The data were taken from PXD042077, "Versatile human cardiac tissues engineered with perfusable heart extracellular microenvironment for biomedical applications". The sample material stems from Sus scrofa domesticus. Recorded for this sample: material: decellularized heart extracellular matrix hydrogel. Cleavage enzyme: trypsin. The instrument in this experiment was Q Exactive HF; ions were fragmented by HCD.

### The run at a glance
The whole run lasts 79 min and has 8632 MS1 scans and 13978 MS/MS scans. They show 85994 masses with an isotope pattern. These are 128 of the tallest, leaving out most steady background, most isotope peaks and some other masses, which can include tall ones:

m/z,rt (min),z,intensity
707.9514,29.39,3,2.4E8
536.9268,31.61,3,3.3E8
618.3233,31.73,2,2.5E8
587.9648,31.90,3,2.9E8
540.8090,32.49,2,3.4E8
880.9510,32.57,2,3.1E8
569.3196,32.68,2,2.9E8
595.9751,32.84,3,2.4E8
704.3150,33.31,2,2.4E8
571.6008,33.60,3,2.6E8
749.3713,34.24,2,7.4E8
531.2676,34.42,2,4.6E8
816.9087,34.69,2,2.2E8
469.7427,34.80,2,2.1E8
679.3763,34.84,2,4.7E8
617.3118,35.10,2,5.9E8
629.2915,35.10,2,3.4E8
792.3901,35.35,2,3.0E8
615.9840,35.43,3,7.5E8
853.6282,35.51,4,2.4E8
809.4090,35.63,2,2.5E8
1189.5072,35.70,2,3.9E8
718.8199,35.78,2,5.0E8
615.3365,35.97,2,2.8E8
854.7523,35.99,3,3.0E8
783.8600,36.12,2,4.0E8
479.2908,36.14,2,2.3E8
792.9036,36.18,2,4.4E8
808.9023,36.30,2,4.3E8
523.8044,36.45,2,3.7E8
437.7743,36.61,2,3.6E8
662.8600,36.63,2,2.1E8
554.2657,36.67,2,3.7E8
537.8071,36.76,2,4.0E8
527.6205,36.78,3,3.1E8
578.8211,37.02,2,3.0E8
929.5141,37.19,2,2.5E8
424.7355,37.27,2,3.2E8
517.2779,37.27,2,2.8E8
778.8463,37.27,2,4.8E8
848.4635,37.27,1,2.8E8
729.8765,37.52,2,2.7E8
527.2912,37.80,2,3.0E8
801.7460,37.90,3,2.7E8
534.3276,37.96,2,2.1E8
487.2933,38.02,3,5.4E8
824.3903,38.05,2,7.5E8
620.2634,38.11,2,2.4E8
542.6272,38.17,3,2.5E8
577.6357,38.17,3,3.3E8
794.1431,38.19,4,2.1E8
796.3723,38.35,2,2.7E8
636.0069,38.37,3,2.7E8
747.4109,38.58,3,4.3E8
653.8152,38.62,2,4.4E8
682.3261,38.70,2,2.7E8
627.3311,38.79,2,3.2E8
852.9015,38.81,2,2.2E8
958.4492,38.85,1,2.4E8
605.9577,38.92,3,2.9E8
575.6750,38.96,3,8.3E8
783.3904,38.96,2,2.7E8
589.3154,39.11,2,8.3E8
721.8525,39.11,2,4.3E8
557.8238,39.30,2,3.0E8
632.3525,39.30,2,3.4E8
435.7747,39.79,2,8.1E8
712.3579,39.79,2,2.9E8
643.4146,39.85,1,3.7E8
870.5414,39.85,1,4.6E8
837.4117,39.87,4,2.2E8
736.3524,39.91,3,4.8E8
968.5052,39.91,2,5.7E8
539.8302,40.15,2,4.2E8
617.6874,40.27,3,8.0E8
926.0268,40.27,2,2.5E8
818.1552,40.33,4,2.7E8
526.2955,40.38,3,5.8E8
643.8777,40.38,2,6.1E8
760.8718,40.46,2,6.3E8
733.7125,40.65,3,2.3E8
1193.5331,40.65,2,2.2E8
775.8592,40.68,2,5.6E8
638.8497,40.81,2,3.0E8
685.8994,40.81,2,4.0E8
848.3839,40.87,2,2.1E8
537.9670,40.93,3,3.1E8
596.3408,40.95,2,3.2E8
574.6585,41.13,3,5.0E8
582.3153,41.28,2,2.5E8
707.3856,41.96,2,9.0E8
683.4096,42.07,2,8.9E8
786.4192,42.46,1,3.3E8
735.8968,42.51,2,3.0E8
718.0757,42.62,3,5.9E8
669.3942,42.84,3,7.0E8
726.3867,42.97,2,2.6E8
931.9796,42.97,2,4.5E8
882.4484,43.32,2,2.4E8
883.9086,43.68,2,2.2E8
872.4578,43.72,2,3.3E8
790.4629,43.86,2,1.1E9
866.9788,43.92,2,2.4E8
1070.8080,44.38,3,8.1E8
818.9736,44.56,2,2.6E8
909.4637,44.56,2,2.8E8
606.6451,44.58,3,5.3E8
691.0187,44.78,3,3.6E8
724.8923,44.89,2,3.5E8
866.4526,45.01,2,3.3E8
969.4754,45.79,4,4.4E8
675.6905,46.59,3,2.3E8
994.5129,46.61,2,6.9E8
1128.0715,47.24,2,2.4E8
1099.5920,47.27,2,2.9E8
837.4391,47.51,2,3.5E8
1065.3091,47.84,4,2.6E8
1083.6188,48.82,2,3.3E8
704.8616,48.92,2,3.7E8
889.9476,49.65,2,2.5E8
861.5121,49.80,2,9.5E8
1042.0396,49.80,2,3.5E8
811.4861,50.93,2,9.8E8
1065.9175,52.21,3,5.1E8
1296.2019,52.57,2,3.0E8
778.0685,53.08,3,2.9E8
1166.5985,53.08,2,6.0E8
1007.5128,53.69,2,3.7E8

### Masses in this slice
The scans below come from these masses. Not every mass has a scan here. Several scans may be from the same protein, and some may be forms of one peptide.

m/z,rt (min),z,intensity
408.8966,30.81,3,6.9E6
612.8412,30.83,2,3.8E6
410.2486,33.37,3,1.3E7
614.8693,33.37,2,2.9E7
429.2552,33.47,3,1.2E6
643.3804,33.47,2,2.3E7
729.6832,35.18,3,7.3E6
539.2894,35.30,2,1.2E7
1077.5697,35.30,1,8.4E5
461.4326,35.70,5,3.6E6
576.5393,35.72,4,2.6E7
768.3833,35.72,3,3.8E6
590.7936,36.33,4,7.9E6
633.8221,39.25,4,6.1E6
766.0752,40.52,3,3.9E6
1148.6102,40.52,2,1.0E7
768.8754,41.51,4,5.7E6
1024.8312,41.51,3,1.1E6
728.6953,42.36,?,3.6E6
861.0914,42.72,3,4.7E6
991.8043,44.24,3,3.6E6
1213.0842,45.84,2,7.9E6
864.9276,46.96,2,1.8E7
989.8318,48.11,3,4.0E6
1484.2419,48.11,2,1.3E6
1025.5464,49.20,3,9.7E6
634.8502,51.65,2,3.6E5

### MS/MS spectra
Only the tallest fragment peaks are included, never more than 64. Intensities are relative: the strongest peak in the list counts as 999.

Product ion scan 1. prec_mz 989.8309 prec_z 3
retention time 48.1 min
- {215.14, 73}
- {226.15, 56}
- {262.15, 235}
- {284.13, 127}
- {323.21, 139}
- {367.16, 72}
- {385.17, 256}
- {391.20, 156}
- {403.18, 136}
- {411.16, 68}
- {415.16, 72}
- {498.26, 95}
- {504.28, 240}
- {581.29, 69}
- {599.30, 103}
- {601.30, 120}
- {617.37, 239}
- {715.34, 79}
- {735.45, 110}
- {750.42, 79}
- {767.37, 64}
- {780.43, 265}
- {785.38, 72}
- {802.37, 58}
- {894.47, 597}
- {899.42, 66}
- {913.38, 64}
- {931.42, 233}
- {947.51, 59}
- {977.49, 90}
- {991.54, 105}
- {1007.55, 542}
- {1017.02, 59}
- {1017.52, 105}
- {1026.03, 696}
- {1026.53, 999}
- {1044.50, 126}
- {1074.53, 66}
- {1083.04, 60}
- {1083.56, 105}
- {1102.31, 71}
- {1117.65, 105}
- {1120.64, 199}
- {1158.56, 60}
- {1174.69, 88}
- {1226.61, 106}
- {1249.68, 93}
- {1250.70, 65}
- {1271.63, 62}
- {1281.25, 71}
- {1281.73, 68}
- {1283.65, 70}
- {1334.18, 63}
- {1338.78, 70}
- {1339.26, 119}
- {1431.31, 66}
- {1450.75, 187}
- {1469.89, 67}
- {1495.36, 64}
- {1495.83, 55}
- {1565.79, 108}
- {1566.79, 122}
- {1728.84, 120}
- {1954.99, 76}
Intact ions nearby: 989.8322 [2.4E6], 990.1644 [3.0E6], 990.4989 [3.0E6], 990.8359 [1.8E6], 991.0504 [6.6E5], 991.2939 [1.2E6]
Peak annotations:
m/z 262.15: y2
m/z 391.20: y3
m/z 504.28: y4
m/z 617.37: y5
m/z 780.43: y6
m/z 894.47: y7
m/z 1007.55: y8
m/z 1120.64: y9
m/z 1249.68: y10
m/z 1450.75: y13
m/z 1565.79: y14
m/z 1728.84: y15
m/z 977.49: y17(2+)
m/z 1026.03: y18(2+)
m/z 1083.04: y19(2+)
m/z 1226.61: y21(2+)
m/z 403.18: b4
m/z 1017.02: y18-H2O(2+)
m/z 1017.52: y18-NH3(2+)
m/z 1074.53: y19-NH3(2+)
m/z 284.13: b3-H2O
m/z 385.17: b4-H2O
m/z 498.26: b5-H2O
m/z 599.30: b6-H2O
m/z 785.38: b7-H2O
m/z 899.42: b8-H2O
m/z 215.14: int(TL)
m/z 226.15: int(PK)
m/z 323.21: int(PPK)
m/z 601.30: int(PPKYD)
m/z 1026.53: y18(2+) M+1
m/z 1566.79: y14 M+1
Best match: DSVTLTWNPPKYDGGSEIINYILESR
P(correct): 0.99

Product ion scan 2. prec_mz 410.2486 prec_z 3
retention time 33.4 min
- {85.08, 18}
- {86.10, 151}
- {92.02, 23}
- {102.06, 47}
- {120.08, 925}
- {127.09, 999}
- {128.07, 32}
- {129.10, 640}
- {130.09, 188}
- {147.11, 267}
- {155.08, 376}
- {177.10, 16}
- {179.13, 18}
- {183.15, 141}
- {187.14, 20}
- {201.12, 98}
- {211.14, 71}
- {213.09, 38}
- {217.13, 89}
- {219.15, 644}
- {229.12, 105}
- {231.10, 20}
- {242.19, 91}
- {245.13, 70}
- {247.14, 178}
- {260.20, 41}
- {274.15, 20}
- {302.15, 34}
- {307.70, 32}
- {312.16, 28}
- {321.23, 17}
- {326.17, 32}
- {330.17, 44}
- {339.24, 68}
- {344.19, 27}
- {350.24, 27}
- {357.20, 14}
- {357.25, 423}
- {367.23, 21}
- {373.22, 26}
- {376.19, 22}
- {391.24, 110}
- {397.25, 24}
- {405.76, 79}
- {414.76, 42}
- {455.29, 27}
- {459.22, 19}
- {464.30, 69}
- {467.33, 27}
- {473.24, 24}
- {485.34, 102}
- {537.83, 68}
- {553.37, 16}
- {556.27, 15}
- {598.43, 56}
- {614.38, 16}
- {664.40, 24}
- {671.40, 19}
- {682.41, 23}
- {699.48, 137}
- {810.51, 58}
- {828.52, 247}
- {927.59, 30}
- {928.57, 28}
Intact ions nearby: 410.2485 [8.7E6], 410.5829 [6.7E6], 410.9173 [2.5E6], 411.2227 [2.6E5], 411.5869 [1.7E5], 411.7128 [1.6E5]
Peak annotations:
m/z 147.11: y1
m/z 260.20: y2
m/z 357.25: y3
m/z 179.13: y3(2+)
m/z 485.34: y4
m/z 598.43: y5
m/z 699.48: y6
m/z 350.24: y6(2+)
m/z 828.52: y7
m/z 414.76: y7(2+)
m/z 927.59: y8
m/z 464.30: y8(2+)
m/z 537.83: y9(2+)
m/z 391.24: y10(3+)
m/z 155.08: b2
m/z 302.15: b3
m/z 129.10: y1-H2O
m/z 130.09: y1-NH3
m/z 242.19: y2-H2O
m/z 339.24: y3-H2O
m/z 467.33: y4-H2O
m/z 810.51: y7-H2O
m/z 405.76: y7-H2O(2+)
m/z 455.29: y8-H2O(2+)
m/z 127.09: a2
m/z 274.15: a3
m/z 183.15: int(PI-CO)
m/z 201.12: int(VE-CO)
m/z 211.14: int(PI)
m/z 213.09: int(ET-H2O)
m/z 217.13: int(PF-CO)
m/z 219.15: int(FV-CO)
m/z 229.12: int(VE)
m/z 231.10: int(ET)
m/z 245.13: int(PF)
m/z 247.14: int(FV)
m/z 312.16: int(VET-H2O)
m/z 330.17: int(VET)
m/z 376.19: int(FVE)
m/z 473.24: int(PFVE)
m/z 86.10: Imm-L/I
m/z 102.06: Imm-E
m/z 120.08: Imm-F
Best match: GPFVETLKPIK
P(correct): 0.99

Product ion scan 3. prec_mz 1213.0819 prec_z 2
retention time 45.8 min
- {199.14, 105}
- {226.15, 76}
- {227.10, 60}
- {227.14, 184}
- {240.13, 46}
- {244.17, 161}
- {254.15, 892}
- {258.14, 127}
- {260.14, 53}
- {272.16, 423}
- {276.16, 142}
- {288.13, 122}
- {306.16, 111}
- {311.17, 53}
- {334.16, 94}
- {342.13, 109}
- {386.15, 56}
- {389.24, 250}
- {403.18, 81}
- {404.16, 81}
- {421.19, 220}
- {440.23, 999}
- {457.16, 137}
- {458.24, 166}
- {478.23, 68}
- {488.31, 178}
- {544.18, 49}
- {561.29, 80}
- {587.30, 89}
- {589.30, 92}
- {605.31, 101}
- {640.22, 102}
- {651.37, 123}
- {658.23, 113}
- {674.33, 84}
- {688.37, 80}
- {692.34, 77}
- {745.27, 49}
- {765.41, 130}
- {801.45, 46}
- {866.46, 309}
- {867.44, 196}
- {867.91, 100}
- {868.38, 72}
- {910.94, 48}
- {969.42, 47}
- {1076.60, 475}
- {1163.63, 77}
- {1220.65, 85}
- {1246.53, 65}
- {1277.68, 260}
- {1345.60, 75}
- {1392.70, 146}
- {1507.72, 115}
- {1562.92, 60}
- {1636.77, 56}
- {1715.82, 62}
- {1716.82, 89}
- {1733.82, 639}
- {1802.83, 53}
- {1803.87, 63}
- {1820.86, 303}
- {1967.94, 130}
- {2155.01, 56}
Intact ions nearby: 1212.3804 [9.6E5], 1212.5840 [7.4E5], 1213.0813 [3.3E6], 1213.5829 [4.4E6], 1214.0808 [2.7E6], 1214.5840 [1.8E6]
Peak annotations:
m/z 276.16: y2
m/z 389.24: y3
m/z 488.31: y4
m/z 651.37: y5
m/z 765.41: y6
m/z 866.46: y7
m/z 1076.60: y9
m/z 1163.63: y10
m/z 1220.65: y11
m/z 1277.68: y12
m/z 1392.70: y13
m/z 1507.72: y14
m/z 1636.77: y15
m/z 1733.82: y16
m/z 1820.86: y17
m/z 910.94: y17(2+)
m/z 1967.94: y18
m/z 272.16: b2
m/z 458.24: b3
m/z 605.31: b4
m/z 692.34: b5
m/z 258.14: y2-H2O
m/z 1715.82: y16-H2O
m/z 1802.83: y17-H2O
m/z 254.15: b2-H2O
m/z 440.23: b3-H2O
m/z 587.30: b4-H2O
m/z 674.33: b5-H2O
m/z 244.17: a2
m/z 227.10: int(PE)
m/z 260.14: int(TW-CO)
m/z 288.13: int(TW)
m/z 306.16: int(WF-CO)
m/z 334.16: int(WF)
m/z 342.13: int(PED)
m/z 403.18: int(WFS-H2O)
m/z 421.19: int(WFS)
m/z 457.16: int(PEDD)
m/z 478.23: int(TNYV)
m/z 589.30: int(PITNY)
m/z 688.37: int(PITNYV)
m/z 1716.82: y16-H2O M+1
Best match: [Carbamidomethyl]-LTWFSPEDDGGSPITNYVIEK
P(correct): 0.70

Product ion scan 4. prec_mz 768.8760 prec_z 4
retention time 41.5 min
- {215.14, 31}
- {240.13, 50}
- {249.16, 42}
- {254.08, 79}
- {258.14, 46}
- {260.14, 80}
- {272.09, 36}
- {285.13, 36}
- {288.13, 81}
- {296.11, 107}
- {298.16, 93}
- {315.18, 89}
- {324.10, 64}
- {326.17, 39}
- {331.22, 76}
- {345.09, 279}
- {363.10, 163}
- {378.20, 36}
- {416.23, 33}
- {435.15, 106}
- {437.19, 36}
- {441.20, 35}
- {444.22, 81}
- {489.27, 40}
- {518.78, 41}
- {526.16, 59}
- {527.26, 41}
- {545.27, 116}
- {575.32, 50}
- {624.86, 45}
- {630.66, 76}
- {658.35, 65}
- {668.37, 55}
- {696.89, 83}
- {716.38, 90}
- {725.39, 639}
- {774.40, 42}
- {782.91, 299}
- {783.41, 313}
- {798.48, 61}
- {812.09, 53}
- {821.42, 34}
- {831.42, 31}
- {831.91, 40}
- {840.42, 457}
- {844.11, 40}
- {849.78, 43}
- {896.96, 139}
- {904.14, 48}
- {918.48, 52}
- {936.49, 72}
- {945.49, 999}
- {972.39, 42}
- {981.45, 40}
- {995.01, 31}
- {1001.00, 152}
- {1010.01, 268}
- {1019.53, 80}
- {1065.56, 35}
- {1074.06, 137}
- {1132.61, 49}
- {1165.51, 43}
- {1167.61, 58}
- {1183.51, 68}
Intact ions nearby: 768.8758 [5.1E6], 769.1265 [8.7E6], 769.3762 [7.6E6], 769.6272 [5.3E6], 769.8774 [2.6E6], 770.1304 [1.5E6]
Peak annotations:
m/z 331.22: y2
m/z 518.78: y8(2+)
m/z 575.32: y9(2+)
m/z 624.86: y10(2+)
m/z 668.37: y11(2+)
m/z 696.89: y12(2+)
m/z 725.39: y13(2+)
m/z 782.91: y14(2+)
m/z 840.42: y15(2+)
m/z 896.96: y16(2+)
m/z 945.49: y17(2+)
m/z 630.66: y17(3+)
m/z 1010.01: y18(2+)
m/z 1074.06: y19(2+)
m/z 716.38: y19(3+)
m/z 812.09: y21(3+)
m/z 849.78: y22(3+)
m/z 904.14: y23(3+)
m/z 363.10: b3
m/z 526.16: b4
m/z 1183.51: b9
m/z 918.48: y7-NH3
m/z 1019.53: y8-NH3
m/z 1132.61: y9-NH3
m/z 774.40: y14-NH3(2+)
m/z 831.42: y15-H2O(2+)
m/z 831.91: y15-NH3(2+)
m/z 936.49: y17-H2O(2+)
m/z 1001.00: y18-H2O(2+)
m/z 1065.56: y19-NH3(2+)
m/z 345.09: b3-H2O
m/z 1165.51: b9-H2O
m/z 215.14: int(LT)
m/z 240.13: int(KE-H2O)
m/z 258.14: int(KE)
m/z 260.14: int(TW-CO)
m/z 288.13: int(TW)
m/z 296.11: int(C[Carbamidomethyl]Y-CO)
m/z 315.18: int(WK)
m/z 324.10: int(C[Carbamidomethyl]Y)
m/z 326.17: int(PLD)
m/z 378.20: int(YLT)
m/z 416.23: int(TWK)
m/z 437.19: int(C[Carbamidomethyl]YL)
m/z 441.20: int(PLDD)
m/z 444.22: int(WKE)
m/z 545.27: int(TWKE)
m/z 783.41: y14(2+) M+1
Best match: DSC[Carbamidomethyl]YLTWKEPLDDGGSVITNYVVERR
P(correct): 0.99

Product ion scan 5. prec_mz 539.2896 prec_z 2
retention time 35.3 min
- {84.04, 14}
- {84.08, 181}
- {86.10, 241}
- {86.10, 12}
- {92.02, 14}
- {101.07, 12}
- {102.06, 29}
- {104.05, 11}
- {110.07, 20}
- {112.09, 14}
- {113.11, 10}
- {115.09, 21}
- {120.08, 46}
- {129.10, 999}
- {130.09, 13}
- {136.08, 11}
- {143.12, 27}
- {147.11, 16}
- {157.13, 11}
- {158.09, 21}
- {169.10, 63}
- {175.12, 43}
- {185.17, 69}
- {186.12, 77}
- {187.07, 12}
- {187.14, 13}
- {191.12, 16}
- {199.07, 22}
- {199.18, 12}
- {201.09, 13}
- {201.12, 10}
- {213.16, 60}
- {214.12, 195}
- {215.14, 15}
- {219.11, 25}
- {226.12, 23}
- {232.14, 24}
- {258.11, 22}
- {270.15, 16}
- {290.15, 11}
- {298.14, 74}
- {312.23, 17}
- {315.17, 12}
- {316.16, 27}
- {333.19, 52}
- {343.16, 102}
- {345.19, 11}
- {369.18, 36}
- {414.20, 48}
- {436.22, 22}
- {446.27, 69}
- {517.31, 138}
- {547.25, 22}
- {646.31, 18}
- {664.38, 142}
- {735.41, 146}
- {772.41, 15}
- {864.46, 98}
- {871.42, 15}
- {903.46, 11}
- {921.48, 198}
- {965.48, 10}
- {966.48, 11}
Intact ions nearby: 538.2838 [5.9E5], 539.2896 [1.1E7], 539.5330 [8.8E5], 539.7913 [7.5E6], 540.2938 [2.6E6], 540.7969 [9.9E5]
Peak annotations:
m/z 175.12: y1
m/z 232.14: y2
m/z 333.19: y3
m/z 446.27: y4
m/z 517.31: y5
m/z 664.38: y6
m/z 735.41: y7
m/z 864.46: y8
m/z 921.48: y9
m/z 214.12: b2
m/z 343.16: b3
m/z 414.20: b4
m/z 903.46: b9
m/z 158.09: y1-NH3
m/z 316.16: y3-NH3
m/z 129.10: a1
m/z 186.12: a2
m/z 315.17: a3
m/z 187.07: int(GE)
m/z 187.14: int(LT-CO)
m/z 191.12: int(AF-CO)
m/z 201.09: int(EA)
m/z 215.14: int(LT)
m/z 219.11: int(AF)
m/z 258.11: int(GEA)
m/z 290.15: int(AFA)
m/z 84.04: Imm-E-H2O
m/z 86.10: Imm-L/I
m/z 102.06: Imm-E
m/z 112.09: Imm-R-NH3
m/z 120.08: Imm-F
Best match: [Carbamidomethyl]-VGEAFALTGR
P(correct): 0.85

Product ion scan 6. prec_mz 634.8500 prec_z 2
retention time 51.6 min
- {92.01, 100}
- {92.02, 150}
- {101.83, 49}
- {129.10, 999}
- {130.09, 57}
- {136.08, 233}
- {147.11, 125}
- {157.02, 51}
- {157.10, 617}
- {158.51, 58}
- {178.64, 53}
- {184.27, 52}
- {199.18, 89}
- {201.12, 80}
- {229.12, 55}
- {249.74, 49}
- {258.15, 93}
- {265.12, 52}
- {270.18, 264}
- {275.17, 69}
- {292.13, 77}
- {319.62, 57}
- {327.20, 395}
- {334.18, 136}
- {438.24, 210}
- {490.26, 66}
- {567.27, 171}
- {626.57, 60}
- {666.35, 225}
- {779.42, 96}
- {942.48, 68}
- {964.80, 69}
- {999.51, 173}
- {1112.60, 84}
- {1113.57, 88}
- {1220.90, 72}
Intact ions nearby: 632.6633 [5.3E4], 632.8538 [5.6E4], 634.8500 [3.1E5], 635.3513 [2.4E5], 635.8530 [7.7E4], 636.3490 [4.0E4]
Peak annotations:
m/z 147.11: y1
m/z 275.17: y2
m/z 438.24: y3
m/z 567.27: y4
m/z 666.35: y5
m/z 779.42: y6
m/z 942.48: y7
m/z 999.51: y8
m/z 1112.60: y9
m/z 157.10: b1
m/z 270.18: b2
m/z 327.20: b3
m/z 490.26: b4
m/z 130.09: y1-NH3
m/z 258.15: y2-NH3
m/z 129.10: a1
m/z 201.12: int(VE-CO)
m/z 229.12: int(VE)
m/z 334.18: int(LGY)
m/z 136.08: Imm-Y
Best match: [Carbamyl]-ILGYIVEYQK
P(correct): 0.90

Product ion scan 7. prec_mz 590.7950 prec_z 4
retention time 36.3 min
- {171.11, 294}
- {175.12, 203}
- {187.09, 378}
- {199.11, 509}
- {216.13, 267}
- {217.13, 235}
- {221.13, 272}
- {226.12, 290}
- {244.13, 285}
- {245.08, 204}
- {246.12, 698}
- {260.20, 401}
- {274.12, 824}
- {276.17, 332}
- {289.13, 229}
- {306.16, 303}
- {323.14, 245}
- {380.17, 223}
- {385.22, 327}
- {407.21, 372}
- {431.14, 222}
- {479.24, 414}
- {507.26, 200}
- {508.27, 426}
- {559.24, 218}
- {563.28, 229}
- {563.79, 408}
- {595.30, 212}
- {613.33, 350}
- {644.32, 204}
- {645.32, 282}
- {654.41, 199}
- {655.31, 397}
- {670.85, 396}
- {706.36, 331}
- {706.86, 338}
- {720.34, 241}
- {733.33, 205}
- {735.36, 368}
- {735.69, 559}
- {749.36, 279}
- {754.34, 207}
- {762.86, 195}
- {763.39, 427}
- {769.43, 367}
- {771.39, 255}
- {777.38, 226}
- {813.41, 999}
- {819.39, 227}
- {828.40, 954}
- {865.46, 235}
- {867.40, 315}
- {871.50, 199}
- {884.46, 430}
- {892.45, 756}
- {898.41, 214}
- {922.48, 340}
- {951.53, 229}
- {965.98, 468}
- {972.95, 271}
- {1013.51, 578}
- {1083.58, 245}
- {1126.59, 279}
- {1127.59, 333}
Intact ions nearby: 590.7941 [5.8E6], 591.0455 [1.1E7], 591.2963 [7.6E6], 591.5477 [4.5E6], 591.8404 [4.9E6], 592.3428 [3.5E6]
Peak annotations:
m/z 260.20: y2
m/z 654.41: y5
m/z 769.43: y6
m/z 385.22: y6(2+)
m/z 884.46: y7
m/z 1013.51: y8
m/z 507.26: y8(2+)
m/z 1126.59: y9
m/z 563.79: y9(2+)
m/z 613.33: y10(2+)
m/z 670.85: y11(2+)
m/z 706.36: y12(2+)
m/z 828.40: y14(2+)
m/z 892.45: y15(2+)
m/z 595.30: y15(3+)
m/z 965.98: y16(2+)
m/z 644.32: y16(3+)
m/z 735.36: y18(3+)
m/z 244.13: b2
m/z 655.31: b16(3+)
m/z 819.39: y14-H2O(2+)
m/z 226.12: b2-H2O
m/z 216.13: a2
m/z 245.08: int(DE)
m/z 246.12: int(SW-CO)
m/z 274.12: int(SW)
m/z 276.17: int(FK)
m/z 431.14: int(DEAD)
m/z 706.86: y12(2+) M+1
m/z 735.69: y18(3+) M+1
m/z 1127.59: y9 M+1
Best match: [Carbamidomethyl]-VSWFKDEADVLEDDRTHIK
P(correct): 0.80

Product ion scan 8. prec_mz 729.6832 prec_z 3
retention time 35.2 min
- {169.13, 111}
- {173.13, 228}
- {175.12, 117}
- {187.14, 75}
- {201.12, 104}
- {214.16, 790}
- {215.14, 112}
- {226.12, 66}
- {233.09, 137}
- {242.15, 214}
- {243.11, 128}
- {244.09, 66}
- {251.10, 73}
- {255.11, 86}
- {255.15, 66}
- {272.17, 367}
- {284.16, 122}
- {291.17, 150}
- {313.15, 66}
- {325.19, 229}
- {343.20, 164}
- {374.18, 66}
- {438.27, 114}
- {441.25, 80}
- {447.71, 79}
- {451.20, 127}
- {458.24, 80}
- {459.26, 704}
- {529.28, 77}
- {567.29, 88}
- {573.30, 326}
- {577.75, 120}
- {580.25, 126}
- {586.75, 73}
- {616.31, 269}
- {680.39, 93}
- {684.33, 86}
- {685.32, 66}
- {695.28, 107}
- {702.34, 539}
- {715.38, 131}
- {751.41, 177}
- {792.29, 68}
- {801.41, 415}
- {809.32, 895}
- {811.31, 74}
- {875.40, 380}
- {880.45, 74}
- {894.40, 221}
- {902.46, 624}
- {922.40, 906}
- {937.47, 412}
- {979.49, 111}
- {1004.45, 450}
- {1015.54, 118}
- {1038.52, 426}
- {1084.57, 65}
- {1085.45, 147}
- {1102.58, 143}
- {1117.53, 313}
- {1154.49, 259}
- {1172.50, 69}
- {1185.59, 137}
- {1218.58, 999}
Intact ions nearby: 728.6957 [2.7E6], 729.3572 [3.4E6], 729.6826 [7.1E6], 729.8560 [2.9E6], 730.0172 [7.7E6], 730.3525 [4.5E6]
Peak annotations:
m/z 291.17: y3
m/z 459.26: y5
m/z 573.30: y6
m/z 702.34: y7
m/z 801.41: y8
m/z 902.46: y9
m/z 1015.54: y10
m/z 1102.58: y11
m/z 243.11: b2
m/z 451.20: b4
m/z 580.25: b5
m/z 695.28: b6
m/z 809.32: b8
m/z 922.40: b9
m/z 1172.50: b11
m/z 586.75: b11(2+)
m/z 441.25: y5-H2O
m/z 684.33: y7-H2O
m/z 1084.57: y11-H2O
m/z 792.29: b8-NH3
m/z 1154.49: b11-H2O
m/z 577.75: b11-H2O(2+)
m/z 894.40: a9
m/z 173.13: int(SL-CO)
m/z 187.14: int(LT-CO)
m/z 201.12: int(SL)
m/z 215.14: int(LT)
m/z 226.12: int(PAG)
m/z 233.09: int(YS-H2O)
m/z 244.09: int(EN)
m/z 251.10: int(YS)
m/z 313.15: int(PAGS)
Best match: [Carbamidomethyl]-NAAHEDGGIYSLTVENPAGSK
P(correct): 0.55
Other candidates: NAAH[Carbamidomethyl]EDGGIYSLTVENPAGSK, 0.05
The doubt is over which residue is modified.

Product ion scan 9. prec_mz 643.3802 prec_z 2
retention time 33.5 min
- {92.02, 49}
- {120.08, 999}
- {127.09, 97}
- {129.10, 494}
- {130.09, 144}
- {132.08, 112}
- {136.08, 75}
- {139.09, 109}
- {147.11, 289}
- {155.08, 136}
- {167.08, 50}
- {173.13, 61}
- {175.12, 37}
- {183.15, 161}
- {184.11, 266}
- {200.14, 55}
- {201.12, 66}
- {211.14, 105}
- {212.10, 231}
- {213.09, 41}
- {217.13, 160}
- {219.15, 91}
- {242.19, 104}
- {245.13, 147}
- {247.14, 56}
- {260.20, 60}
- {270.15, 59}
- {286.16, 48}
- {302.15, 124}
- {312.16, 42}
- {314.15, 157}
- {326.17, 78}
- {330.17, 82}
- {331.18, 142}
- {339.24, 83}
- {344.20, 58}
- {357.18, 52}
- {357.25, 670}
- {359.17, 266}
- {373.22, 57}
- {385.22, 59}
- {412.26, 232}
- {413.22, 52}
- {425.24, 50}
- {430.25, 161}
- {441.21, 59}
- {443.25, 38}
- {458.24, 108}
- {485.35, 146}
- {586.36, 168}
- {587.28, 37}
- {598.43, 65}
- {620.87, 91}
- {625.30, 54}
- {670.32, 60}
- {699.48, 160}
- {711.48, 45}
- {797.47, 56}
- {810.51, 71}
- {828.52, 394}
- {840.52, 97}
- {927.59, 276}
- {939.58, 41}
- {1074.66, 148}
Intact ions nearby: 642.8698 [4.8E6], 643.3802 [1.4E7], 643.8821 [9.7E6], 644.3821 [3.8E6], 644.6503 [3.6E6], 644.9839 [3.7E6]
Relative to scan 2, this peptide measures about 57.02 Da heavier. Shared peaks include that scan's y1, y2, y3, y4, y5, y6, y7 and y8. Shifted by that mass: scan 2's b2 to 212.10, b3 to 359.17.
Peak annotations:
m/z 147.11: y1
m/z 260.20: y2
m/z 357.25: y3
m/z 485.35: y4
m/z 598.43: y5
m/z 699.48: y6
m/z 828.52: y7
m/z 927.59: y8
m/z 1074.66: y9
m/z 586.36: y10(2+)
m/z 212.10: b2
m/z 359.17: b3
m/z 458.24: b4
m/z 587.28: b5
m/z 129.10: y1-H2O
m/z 130.09: y1-NH3
m/z 242.19: y2-H2O
m/z 339.24: y3-H2O
m/z 810.51: y7-H2O
m/z 670.32: b6-H2O
m/z 184.11: a2
m/z 331.18: a3
m/z 430.25: a4
m/z 183.15: int(PI-CO)
m/z 211.14: int(PI)
m/z 217.13: int(PF-CO)
m/z 219.15: int(FV-CO)
m/z 245.13: int(PF)
m/z 247.14: int(FV)
m/z 312.16: int(VET-H2O)
m/z 330.17: int(VET)
m/z 344.20: int(PFV)
m/z 443.25: int(VETL)
m/z 120.08: Imm-F
Best match: [Carbamidomethyl]-GPFVETLKPIK
P(correct): 0.90

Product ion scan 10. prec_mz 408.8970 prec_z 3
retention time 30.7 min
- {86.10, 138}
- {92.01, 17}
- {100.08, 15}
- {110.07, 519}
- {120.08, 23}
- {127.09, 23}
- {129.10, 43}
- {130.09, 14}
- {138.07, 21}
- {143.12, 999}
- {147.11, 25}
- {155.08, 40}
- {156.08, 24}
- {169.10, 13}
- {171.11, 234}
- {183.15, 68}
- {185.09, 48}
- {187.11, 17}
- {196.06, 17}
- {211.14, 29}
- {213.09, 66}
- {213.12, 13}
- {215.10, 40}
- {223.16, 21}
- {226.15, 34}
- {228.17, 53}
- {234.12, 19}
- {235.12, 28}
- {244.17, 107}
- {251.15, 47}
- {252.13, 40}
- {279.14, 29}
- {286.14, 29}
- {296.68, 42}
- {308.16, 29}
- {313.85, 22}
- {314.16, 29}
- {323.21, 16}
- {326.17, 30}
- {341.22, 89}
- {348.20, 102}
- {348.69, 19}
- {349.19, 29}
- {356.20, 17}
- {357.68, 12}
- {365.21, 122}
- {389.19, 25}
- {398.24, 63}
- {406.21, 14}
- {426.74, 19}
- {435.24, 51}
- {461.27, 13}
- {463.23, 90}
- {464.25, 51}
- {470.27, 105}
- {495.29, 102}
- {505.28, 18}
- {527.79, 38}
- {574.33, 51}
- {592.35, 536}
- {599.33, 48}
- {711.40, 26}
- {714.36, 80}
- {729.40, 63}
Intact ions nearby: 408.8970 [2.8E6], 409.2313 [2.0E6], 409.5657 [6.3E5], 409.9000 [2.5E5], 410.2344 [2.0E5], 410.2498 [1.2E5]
Peak annotations:
m/z 147.11: y1
m/z 244.17: y2
m/z 341.22: y3
m/z 398.24: y4
m/z 495.29: y5
m/z 592.35: y6
m/z 296.68: y6(2+)
m/z 729.40: y7
m/z 365.21: y7(2+)
m/z 470.27: y9(2+)
m/z 313.85: y9(3+)
m/z 527.79: y10(2+)
m/z 171.11: b2
m/z 286.14: b3
m/z 129.10: y1-H2O
m/z 130.09: y1-NH3
m/z 226.15: y2-H2O
m/z 323.21: y3-H2O
m/z 143.12: a2
m/z 127.09: int(PG-CO)
m/z 155.08: int(PG)
m/z 183.15: int(PL-CO)
m/z 185.09: int(DP-CO)
m/z 187.11: int(VD-CO)
m/z 211.14: int(PL)
m/z 213.09: int(DP)
m/z 215.10: int(VD)
m/z 223.16: int(LH-CO)
m/z 235.12: int(HP)
m/z 251.15: int(LH)
m/z 252.13: int(PPG)
m/z 326.17: int(DPL)
m/z 348.20: int(PLH)
m/z 389.19: int(HPPG)
m/z 463.23: int(DPLH)
m/z 599.33: int(PLHPPG)
m/z 86.10: Imm-L/I
m/z 110.07: Imm-H
Best match: AVDPLHPPGPPK
P(correct): 0.99

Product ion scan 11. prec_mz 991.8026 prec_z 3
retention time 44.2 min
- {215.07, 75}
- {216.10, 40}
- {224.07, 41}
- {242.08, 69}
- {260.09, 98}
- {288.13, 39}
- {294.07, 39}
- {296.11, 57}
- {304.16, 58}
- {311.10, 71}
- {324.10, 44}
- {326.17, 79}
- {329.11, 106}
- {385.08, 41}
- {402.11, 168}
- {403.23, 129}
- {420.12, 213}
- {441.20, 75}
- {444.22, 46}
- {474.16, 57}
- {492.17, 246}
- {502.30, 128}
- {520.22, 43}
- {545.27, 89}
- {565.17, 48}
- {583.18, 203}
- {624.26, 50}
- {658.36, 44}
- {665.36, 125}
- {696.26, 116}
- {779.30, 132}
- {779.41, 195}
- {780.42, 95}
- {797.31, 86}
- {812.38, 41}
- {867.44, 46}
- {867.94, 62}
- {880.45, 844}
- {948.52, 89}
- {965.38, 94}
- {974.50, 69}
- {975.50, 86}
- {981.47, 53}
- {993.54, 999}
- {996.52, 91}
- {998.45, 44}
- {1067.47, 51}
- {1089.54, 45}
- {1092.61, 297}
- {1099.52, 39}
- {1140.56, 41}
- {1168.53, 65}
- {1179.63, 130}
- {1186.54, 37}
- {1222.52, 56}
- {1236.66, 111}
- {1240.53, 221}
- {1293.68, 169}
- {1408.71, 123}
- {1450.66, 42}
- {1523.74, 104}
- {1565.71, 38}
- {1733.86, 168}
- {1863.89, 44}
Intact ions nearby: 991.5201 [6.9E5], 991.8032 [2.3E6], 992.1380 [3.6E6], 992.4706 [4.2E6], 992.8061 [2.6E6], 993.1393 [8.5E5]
Peak annotations:
m/z 304.16: y2
m/z 403.23: y3
m/z 502.30: y4
m/z 665.36: y5
m/z 779.41: y6
m/z 880.45: y7
m/z 993.54: y8
m/z 1092.61: y9
m/z 1179.63: y10
m/z 1236.66: y11
m/z 1293.68: y12
m/z 1408.71: y13
m/z 1523.74: y14
m/z 1733.86: y16
m/z 867.44: y16(2+)
m/z 260.09: b2
m/z 420.12: b3
m/z 583.18: b4
m/z 696.26: b5
m/z 797.31: b6
m/z 1240.53: b9
m/z 1450.66: b11
m/z 1565.71: b12
m/z 242.08: b2-H2O
m/z 402.11: b3-H2O
m/z 565.17: b4-H2O
m/z 779.30: b6-H2O
m/z 965.38: b7-H2O
m/z 1222.52: b9-H2O
m/z 216.10: int(TN)
m/z 288.13: int(TW)
m/z 296.11: int(C[Carbamidomethyl]Y-CO)
m/z 324.10: int(C[Carbamidomethyl]Y)
m/z 326.17: int(PLD)
m/z 441.20: int(PLDD)
m/z 444.22: int(WKE)
m/z 545.27: int(TWKE)
m/z 867.94: y16(2+) M+1
Best match: [Carbamidomethyl]-DSC[Carbamidomethyl]YLTWKEPLDDGGSVITNYVVER
P(correct): 0.75

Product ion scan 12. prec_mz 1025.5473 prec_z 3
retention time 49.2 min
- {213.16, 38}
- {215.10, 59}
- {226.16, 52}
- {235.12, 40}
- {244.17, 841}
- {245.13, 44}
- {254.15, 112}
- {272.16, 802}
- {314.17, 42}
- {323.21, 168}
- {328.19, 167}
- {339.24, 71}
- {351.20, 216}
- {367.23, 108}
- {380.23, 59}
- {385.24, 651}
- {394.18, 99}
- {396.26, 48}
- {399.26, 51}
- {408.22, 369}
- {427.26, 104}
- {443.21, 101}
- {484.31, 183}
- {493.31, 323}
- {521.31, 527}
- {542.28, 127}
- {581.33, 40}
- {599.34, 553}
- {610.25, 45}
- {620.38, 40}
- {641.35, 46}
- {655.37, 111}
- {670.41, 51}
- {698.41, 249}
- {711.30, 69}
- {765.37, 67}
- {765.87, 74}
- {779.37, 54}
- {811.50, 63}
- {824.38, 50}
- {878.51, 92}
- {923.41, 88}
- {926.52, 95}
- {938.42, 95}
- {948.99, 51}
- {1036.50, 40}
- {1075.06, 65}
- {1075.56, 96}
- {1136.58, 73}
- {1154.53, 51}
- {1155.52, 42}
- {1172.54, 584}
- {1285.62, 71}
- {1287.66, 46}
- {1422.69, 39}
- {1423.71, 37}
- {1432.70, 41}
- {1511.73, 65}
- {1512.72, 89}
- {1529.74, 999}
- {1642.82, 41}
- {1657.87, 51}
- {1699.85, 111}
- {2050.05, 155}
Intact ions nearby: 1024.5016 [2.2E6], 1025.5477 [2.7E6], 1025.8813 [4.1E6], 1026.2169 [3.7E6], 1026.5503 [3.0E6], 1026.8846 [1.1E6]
Peak annotations:
m/z 394.18: y3
m/z 610.25: y5
m/z 711.30: y6
m/z 824.38: y7
m/z 938.42: y8
m/z 1172.54: y10
m/z 1285.62: y11
m/z 1432.70: y12
m/z 1529.74: y13
m/z 765.37: y13(2+)
m/z 1642.82: y14
m/z 1699.85: y15
m/z 2050.05: y19
m/z 1075.06: y20(2+)
m/z 272.16: b2
m/z 385.24: b3
m/z 484.31: b4
m/z 599.34: b5
m/z 698.41: b6
m/z 811.50: b7
m/z 926.52: b8
m/z 1154.53: y10-H2O
m/z 1155.52: y10-NH3
m/z 1511.73: y13-H2O
m/z 1512.72: y13-NH3
m/z 254.15: b2-H2O
m/z 367.23: b3-H2O
m/z 581.33: b5-H2O
m/z 244.17: a2
m/z 670.41: a6
m/z 213.16: int(IV)
m/z 215.10: int(VD)
m/z 235.12: int(PH)
m/z 245.13: int(PF)
m/z 314.17: int(VDV)
m/z 328.19: int(IVD)
m/z 351.20: int(VPGP)
m/z 408.22: int(PGPVG)
m/z 427.26: int(IVDV)
m/z 443.21: int(DVLD)
m/z 521.31: int(PGPVGI)
m/z 765.87: y13(2+) M+1
m/z 1075.56: y20(2+) M+1
Best match: [Carbamidomethyl]-TIIVDVLDVPGPVGIPFLPHNLTTDSC[Carbamidomethyl]K
P(correct): 0.75

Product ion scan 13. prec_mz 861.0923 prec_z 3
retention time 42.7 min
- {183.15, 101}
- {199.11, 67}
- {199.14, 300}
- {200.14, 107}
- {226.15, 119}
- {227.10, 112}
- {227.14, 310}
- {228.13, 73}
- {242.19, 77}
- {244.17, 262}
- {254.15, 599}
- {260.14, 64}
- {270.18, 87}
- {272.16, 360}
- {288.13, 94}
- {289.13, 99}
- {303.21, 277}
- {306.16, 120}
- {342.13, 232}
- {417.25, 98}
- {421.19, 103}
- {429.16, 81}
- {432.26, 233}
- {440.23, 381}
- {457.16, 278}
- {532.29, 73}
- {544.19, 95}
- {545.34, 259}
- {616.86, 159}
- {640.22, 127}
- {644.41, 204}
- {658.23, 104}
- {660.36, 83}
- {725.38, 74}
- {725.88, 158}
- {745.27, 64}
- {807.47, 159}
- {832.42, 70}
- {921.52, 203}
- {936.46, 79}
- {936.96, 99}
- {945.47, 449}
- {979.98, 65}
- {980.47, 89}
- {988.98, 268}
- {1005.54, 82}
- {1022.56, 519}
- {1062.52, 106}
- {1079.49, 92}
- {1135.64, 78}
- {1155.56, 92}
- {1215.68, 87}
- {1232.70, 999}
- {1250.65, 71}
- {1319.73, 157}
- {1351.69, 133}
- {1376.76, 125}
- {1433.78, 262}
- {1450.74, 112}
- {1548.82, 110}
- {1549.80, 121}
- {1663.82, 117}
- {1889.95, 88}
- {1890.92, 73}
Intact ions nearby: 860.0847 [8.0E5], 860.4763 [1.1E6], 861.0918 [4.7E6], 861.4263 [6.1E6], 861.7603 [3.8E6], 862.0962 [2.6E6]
Peak annotations:
m/z 303.21: y2
m/z 432.26: y3
m/z 545.34: y4
m/z 644.41: y5
m/z 807.47: y6
m/z 921.52: y7
m/z 1022.56: y8
m/z 1135.64: y9
m/z 1232.70: y10
m/z 616.86: y10(2+)
m/z 1319.73: y11
m/z 1376.76: y12
m/z 1433.78: y13
m/z 1548.82: y14
m/z 1663.82: y15
m/z 832.42: y15(2+)
m/z 945.47: y17(2+)
m/z 988.98: y18(2+)
m/z 1062.52: y19(2+)
m/z 1155.56: y20(2+)
m/z 272.16: b2
m/z 1005.54: y8-NH3
m/z 1215.68: y10-NH3
m/z 936.46: y17-H2O(2+)
m/z 936.96: y17-NH3(2+)
m/z 979.98: y18-H2O(2+)
m/z 980.47: y18-NH3(2+)
m/z 254.15: b2-H2O
m/z 440.23: b3-H2O
m/z 244.17: a2
m/z 199.11: int(PE-CO)
m/z 227.10: int(PE)
m/z 260.14: int(TW-CO)
m/z 288.13: int(TW)
m/z 342.13: int(PED)
m/z 421.19: int(WFS)
m/z 429.16: int(SPED)
m/z 457.16: int(PEDD)
Best match: [Carbamidomethyl]-LTWFSPEDDGGSPITNYVIEKR
P(correct): 0.75

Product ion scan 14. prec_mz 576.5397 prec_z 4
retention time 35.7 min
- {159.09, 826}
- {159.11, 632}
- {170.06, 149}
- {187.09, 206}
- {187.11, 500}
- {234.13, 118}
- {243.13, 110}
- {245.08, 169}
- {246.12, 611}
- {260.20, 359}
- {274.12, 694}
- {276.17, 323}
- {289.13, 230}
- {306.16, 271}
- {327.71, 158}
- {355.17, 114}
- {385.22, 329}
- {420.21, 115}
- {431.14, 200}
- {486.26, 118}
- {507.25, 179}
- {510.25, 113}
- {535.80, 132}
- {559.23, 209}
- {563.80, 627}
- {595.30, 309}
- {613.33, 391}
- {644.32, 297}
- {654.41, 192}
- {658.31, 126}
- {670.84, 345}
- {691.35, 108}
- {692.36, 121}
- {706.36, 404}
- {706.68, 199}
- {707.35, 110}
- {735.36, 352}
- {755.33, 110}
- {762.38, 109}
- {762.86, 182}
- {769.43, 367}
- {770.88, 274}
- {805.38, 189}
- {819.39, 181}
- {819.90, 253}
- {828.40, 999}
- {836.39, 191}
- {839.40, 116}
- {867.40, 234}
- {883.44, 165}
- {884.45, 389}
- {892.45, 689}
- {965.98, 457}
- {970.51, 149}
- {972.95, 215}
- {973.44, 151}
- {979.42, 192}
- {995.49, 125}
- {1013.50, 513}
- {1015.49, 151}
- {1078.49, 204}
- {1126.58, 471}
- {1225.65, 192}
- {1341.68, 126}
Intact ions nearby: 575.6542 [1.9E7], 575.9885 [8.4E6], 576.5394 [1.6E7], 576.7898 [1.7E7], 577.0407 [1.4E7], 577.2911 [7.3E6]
Peak annotations:
m/z 260.20: y2
m/z 654.41: y5
m/z 327.71: y5(2+)
m/z 769.43: y6
m/z 385.22: y6(2+)
m/z 884.45: y7
m/z 1013.50: y8
m/z 507.25: y8(2+)
m/z 1126.58: y9
m/z 563.80: y9(2+)
m/z 1225.65: y10
m/z 613.33: y10(2+)
m/z 670.84: y11(2+)
m/z 706.36: y12(2+)
m/z 770.88: y13(2+)
m/z 828.40: y14(2+)
m/z 892.45: y15(2+)
m/z 595.30: y15(3+)
m/z 965.98: y16(2+)
m/z 644.32: y16(3+)
m/z 735.36: y18(3+)
m/z 187.11: b2
m/z 1078.49: b9
m/z 995.49: y8-H2O
m/z 819.39: y14-H2O(2+)
m/z 883.44: y15-H2O(2+)
m/z 355.17: b3-H2O
m/z 159.11: a2
m/z 243.13: int(LE)
m/z 245.08: int(DE)
m/z 246.12: int(SW-CO)
m/z 274.12: int(SW)
m/z 276.17: int(FK)
m/z 431.14: int(DEAD)
m/z 159.09: Imm-W
m/z 819.90: y14-H2O(2+) M+1
Best match: VSWFKDEADVLEDDRTHIK
P(correct): 0.99

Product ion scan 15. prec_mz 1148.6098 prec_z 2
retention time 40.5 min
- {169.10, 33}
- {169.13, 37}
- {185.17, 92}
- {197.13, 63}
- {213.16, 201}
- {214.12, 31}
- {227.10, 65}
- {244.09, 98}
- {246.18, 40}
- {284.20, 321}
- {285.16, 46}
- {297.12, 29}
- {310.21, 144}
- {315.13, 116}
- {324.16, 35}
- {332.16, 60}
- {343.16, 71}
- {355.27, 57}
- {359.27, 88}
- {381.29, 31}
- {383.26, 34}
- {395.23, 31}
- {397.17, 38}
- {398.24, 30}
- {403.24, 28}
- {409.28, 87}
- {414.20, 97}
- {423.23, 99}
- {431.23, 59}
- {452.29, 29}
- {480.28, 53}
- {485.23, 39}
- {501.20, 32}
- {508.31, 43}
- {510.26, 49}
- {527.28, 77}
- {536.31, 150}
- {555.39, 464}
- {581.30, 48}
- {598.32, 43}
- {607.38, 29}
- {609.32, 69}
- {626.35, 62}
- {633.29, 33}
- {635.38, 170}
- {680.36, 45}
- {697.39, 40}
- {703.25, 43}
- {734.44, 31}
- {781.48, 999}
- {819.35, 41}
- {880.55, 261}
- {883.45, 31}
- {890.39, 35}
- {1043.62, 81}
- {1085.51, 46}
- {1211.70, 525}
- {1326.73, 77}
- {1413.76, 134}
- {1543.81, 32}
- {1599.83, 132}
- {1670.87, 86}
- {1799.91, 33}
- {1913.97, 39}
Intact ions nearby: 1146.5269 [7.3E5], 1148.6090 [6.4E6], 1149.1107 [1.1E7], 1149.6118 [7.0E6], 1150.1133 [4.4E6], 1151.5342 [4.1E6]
Peak annotations:
m/z 246.18: y2
m/z 359.27: y3
m/z 555.39: y5
m/z 781.48: y7
m/z 880.55: y8
m/z 1043.62: y9
m/z 1211.70: y11
m/z 1326.73: y12
m/z 1413.76: y13
m/z 1599.83: y15
m/z 1670.87: y16
m/z 1799.91: y17
m/z 1913.97: y18
m/z 213.16: b2
m/z 284.20: b3
m/z 383.26: b4
m/z 626.35: b6
m/z 697.39: b7
m/z 883.45: b9
m/z 1085.51: b11
m/z 480.28: b5-NH3
m/z 609.32: b6-NH3
m/z 680.36: b7-NH3
m/z 185.17: a2
m/z 355.27: a4
m/z 169.10: int(PA)
m/z 169.13: int(VP-CO)
m/z 197.13: int(VP)
m/z 214.12: int(VN)
m/z 227.10: int(PE)
m/z 244.09: int(NE)
m/z 285.16: int(AVN)
m/z 297.12: int(NEA-H2O)
m/z 310.21: int(PVL)
m/z 315.13: int(NEA)
m/z 324.16: int(PEP)
m/z 332.16: int(PAY)
m/z 343.16: int(VNE)
m/z 398.24: int(LAVN)
m/z 409.28: int(PVLV)
m/z 414.20: int(AVNE)
m/z 423.23: int(VPEP)
m/z 431.23: int(PAYV)
m/z 536.31: int(PEPVL)
m/z 635.38: int(PEPVLV)
Best match: VLAVNEAGESDPAYVPEPVLVK
P(correct): 0.99

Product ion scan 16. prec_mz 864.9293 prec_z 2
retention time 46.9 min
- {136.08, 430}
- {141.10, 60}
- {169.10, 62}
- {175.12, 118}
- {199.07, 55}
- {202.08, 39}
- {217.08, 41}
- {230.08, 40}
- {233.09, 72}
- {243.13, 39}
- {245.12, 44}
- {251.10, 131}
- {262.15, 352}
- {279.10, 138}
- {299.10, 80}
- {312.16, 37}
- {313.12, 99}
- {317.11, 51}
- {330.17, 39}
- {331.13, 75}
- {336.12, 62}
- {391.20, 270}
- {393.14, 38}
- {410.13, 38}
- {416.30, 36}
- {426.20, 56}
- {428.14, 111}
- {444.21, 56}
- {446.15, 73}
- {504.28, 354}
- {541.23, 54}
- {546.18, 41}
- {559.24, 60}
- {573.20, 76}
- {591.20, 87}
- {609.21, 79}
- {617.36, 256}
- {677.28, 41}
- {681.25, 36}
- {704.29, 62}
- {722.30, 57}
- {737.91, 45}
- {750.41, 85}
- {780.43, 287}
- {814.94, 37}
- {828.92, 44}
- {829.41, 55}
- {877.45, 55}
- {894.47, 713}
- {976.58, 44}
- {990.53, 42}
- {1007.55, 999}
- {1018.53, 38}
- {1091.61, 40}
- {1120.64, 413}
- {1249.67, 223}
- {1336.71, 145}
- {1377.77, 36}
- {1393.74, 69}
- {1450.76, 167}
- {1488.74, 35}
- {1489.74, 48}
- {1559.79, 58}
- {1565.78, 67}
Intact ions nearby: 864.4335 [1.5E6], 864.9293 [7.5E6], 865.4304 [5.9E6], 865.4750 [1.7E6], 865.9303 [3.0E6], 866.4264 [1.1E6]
Against scan 1, the neutral mass is about 1238.63 Da lighter. Shared peaks include scan 1's y5, y6, y7, y8, y9, y10, y13 and y14.
Peak annotations:
m/z 175.12: y1
m/z 262.15: y2
m/z 391.20: y3
m/z 504.28: y4
m/z 617.36: y5
m/z 780.43: y6
m/z 894.47: y7
m/z 1007.55: y8
m/z 1120.64: y9
m/z 1249.67: y10
m/z 1336.71: y11
m/z 1393.74: y12
m/z 1450.76: y13
m/z 1565.78: y14
m/z 279.10: b2
m/z 336.12: b3
m/z 393.14: b4
m/z 609.21: b6
m/z 722.30: b7
m/z 245.12: y2-NH3
m/z 877.45: y7-NH3
m/z 990.53: y8-NH3
m/z 591.20: b6-H2O
m/z 704.29: b7-H2O
m/z 251.10: a2
m/z 199.07: int(SE-H2O)
m/z 202.08: int(GGS)
m/z 217.08: int(SE)
m/z 230.08: int(DGG)
m/z 243.13: int(EI)
m/z 312.16: int(SEI-H2O)
m/z 317.11: int(DGGS)
m/z 330.17: int(SEI)
m/z 331.13: int(GGSE)
m/z 136.08: Imm-Y
Best match: YDGGSEIINYILESR
P(correct): 0.99

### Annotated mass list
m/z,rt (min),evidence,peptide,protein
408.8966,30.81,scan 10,AVDPLHPPGPPK,Titin (A0A8D0P1X1)
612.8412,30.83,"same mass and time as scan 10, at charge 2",AVDPLHPPGPPK,Titin (A0A8D0P1X1)
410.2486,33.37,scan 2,GPFVETLKPIK,Titin (A0A8D0P1X1)
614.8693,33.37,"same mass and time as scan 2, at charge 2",GPFVETLKPIK,Titin (A0A8D0P1X1)
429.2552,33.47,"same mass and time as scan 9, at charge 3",[Carbamidomethyl]-GPFVETLKPIK,Titin (A0A8D0P1X1)
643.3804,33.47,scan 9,[Carbamidomethyl]-GPFVETLKPIK,Titin (A0A8D0P1X1)
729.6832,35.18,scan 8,[Carbamidomethyl]-NAAHEDGGIYSLTVENPAGSK (uncertain),"Titin (A0A8D0P1X1), if the peptide is right"
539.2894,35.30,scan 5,[Carbamidomethyl]-VGEAFALTGR,Titin (A0A8D0P1X1)
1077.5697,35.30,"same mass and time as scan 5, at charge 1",[Carbamidomethyl]-VGEAFALTGR,Titin (A0A8D0P1X1)
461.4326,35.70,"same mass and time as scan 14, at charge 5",VSWFKDEADVLEDDRTHIK,Titin (A0A8D0P1X1)
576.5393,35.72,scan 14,VSWFKDEADVLEDDRTHIK,Titin (A0A8D0P1X1)
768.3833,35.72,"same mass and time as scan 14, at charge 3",VSWFKDEADVLEDDRTHIK,Titin (A0A8D0P1X1)
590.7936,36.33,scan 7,[Carbamidomethyl]-VSWFKDEADVLEDDRTHIK (uncertain),"Titin (A0A8D0P1X1), if the peptide is right"
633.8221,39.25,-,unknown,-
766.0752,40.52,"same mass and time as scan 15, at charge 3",VLAVNEAGESDPAYVPEPVLVK,Titin (A0A8D0P1X1)
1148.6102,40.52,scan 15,VLAVNEAGESDPAYVPEPVLVK,Titin (A0A8D0P1X1)
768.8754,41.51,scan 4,DSC[Carbamidomethyl]YLTWKEPLDDGGSVITNYVVERR,Titin (A0A8D0P1X1)
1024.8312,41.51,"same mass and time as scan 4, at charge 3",DSC[Carbamidomethyl]YLTWKEPLDDGGSVITNYVVERR,Titin (A0A8D0P1X1)
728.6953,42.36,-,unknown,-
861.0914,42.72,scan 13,[Carbamidomethyl]-LTWFSPEDDGGSPITNYVIEKR (uncertain),"Titin (A0A8D0P1X1), if the peptide is right"
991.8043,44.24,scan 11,[Carbamidomethyl]-DSC[Carbamidomethyl]YLTWKEPLDDGGSVITNYVVER (uncertain),"Titin (A0A8D0P1X1), if the peptide is right"
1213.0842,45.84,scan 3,[Carbamidomethyl]-LTWFSPEDDGGSPITNYVIEK (uncertain),"Titin (A0A8D0P1X1), if the peptide is right"
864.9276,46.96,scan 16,YDGGSEIINYILESR,Titin (A0A8D0P1X1)
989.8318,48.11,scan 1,DSVTLTWNPPKYDGGSEIINYILESR,Titin (A0A8D0P1X1)
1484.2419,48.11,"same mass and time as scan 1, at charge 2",DSVTLTWNPPKYDGGSEIINYILESR,Titin (A0A8D0P1X1)
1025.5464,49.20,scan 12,[Carbamidomethyl]-TIIVDVLDVPGPVGIPFLPHNLTTDSC[Carbamidomethyl]K (uncertain),"Titin (A0A8D0P1X1), if the peptide is right"
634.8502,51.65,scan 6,[Carbamyl]-ILGYIVEYQK,Titin (A0A8D0P1X1)

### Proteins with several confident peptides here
- Scans 1, 2, 4, 5, 6, 9, 10, 14, 15 and 16: 9 peptides of Titin (A0A8D0P1X1). These scans cover residues 10339-10364, 10440-10449, 10458-10476, 10752-10761, 10797-10818, 10932-10957 and 11000-11022 of its 27034 residues. Scans 3, 7, 8, 11, 12 and 13 may belong here too.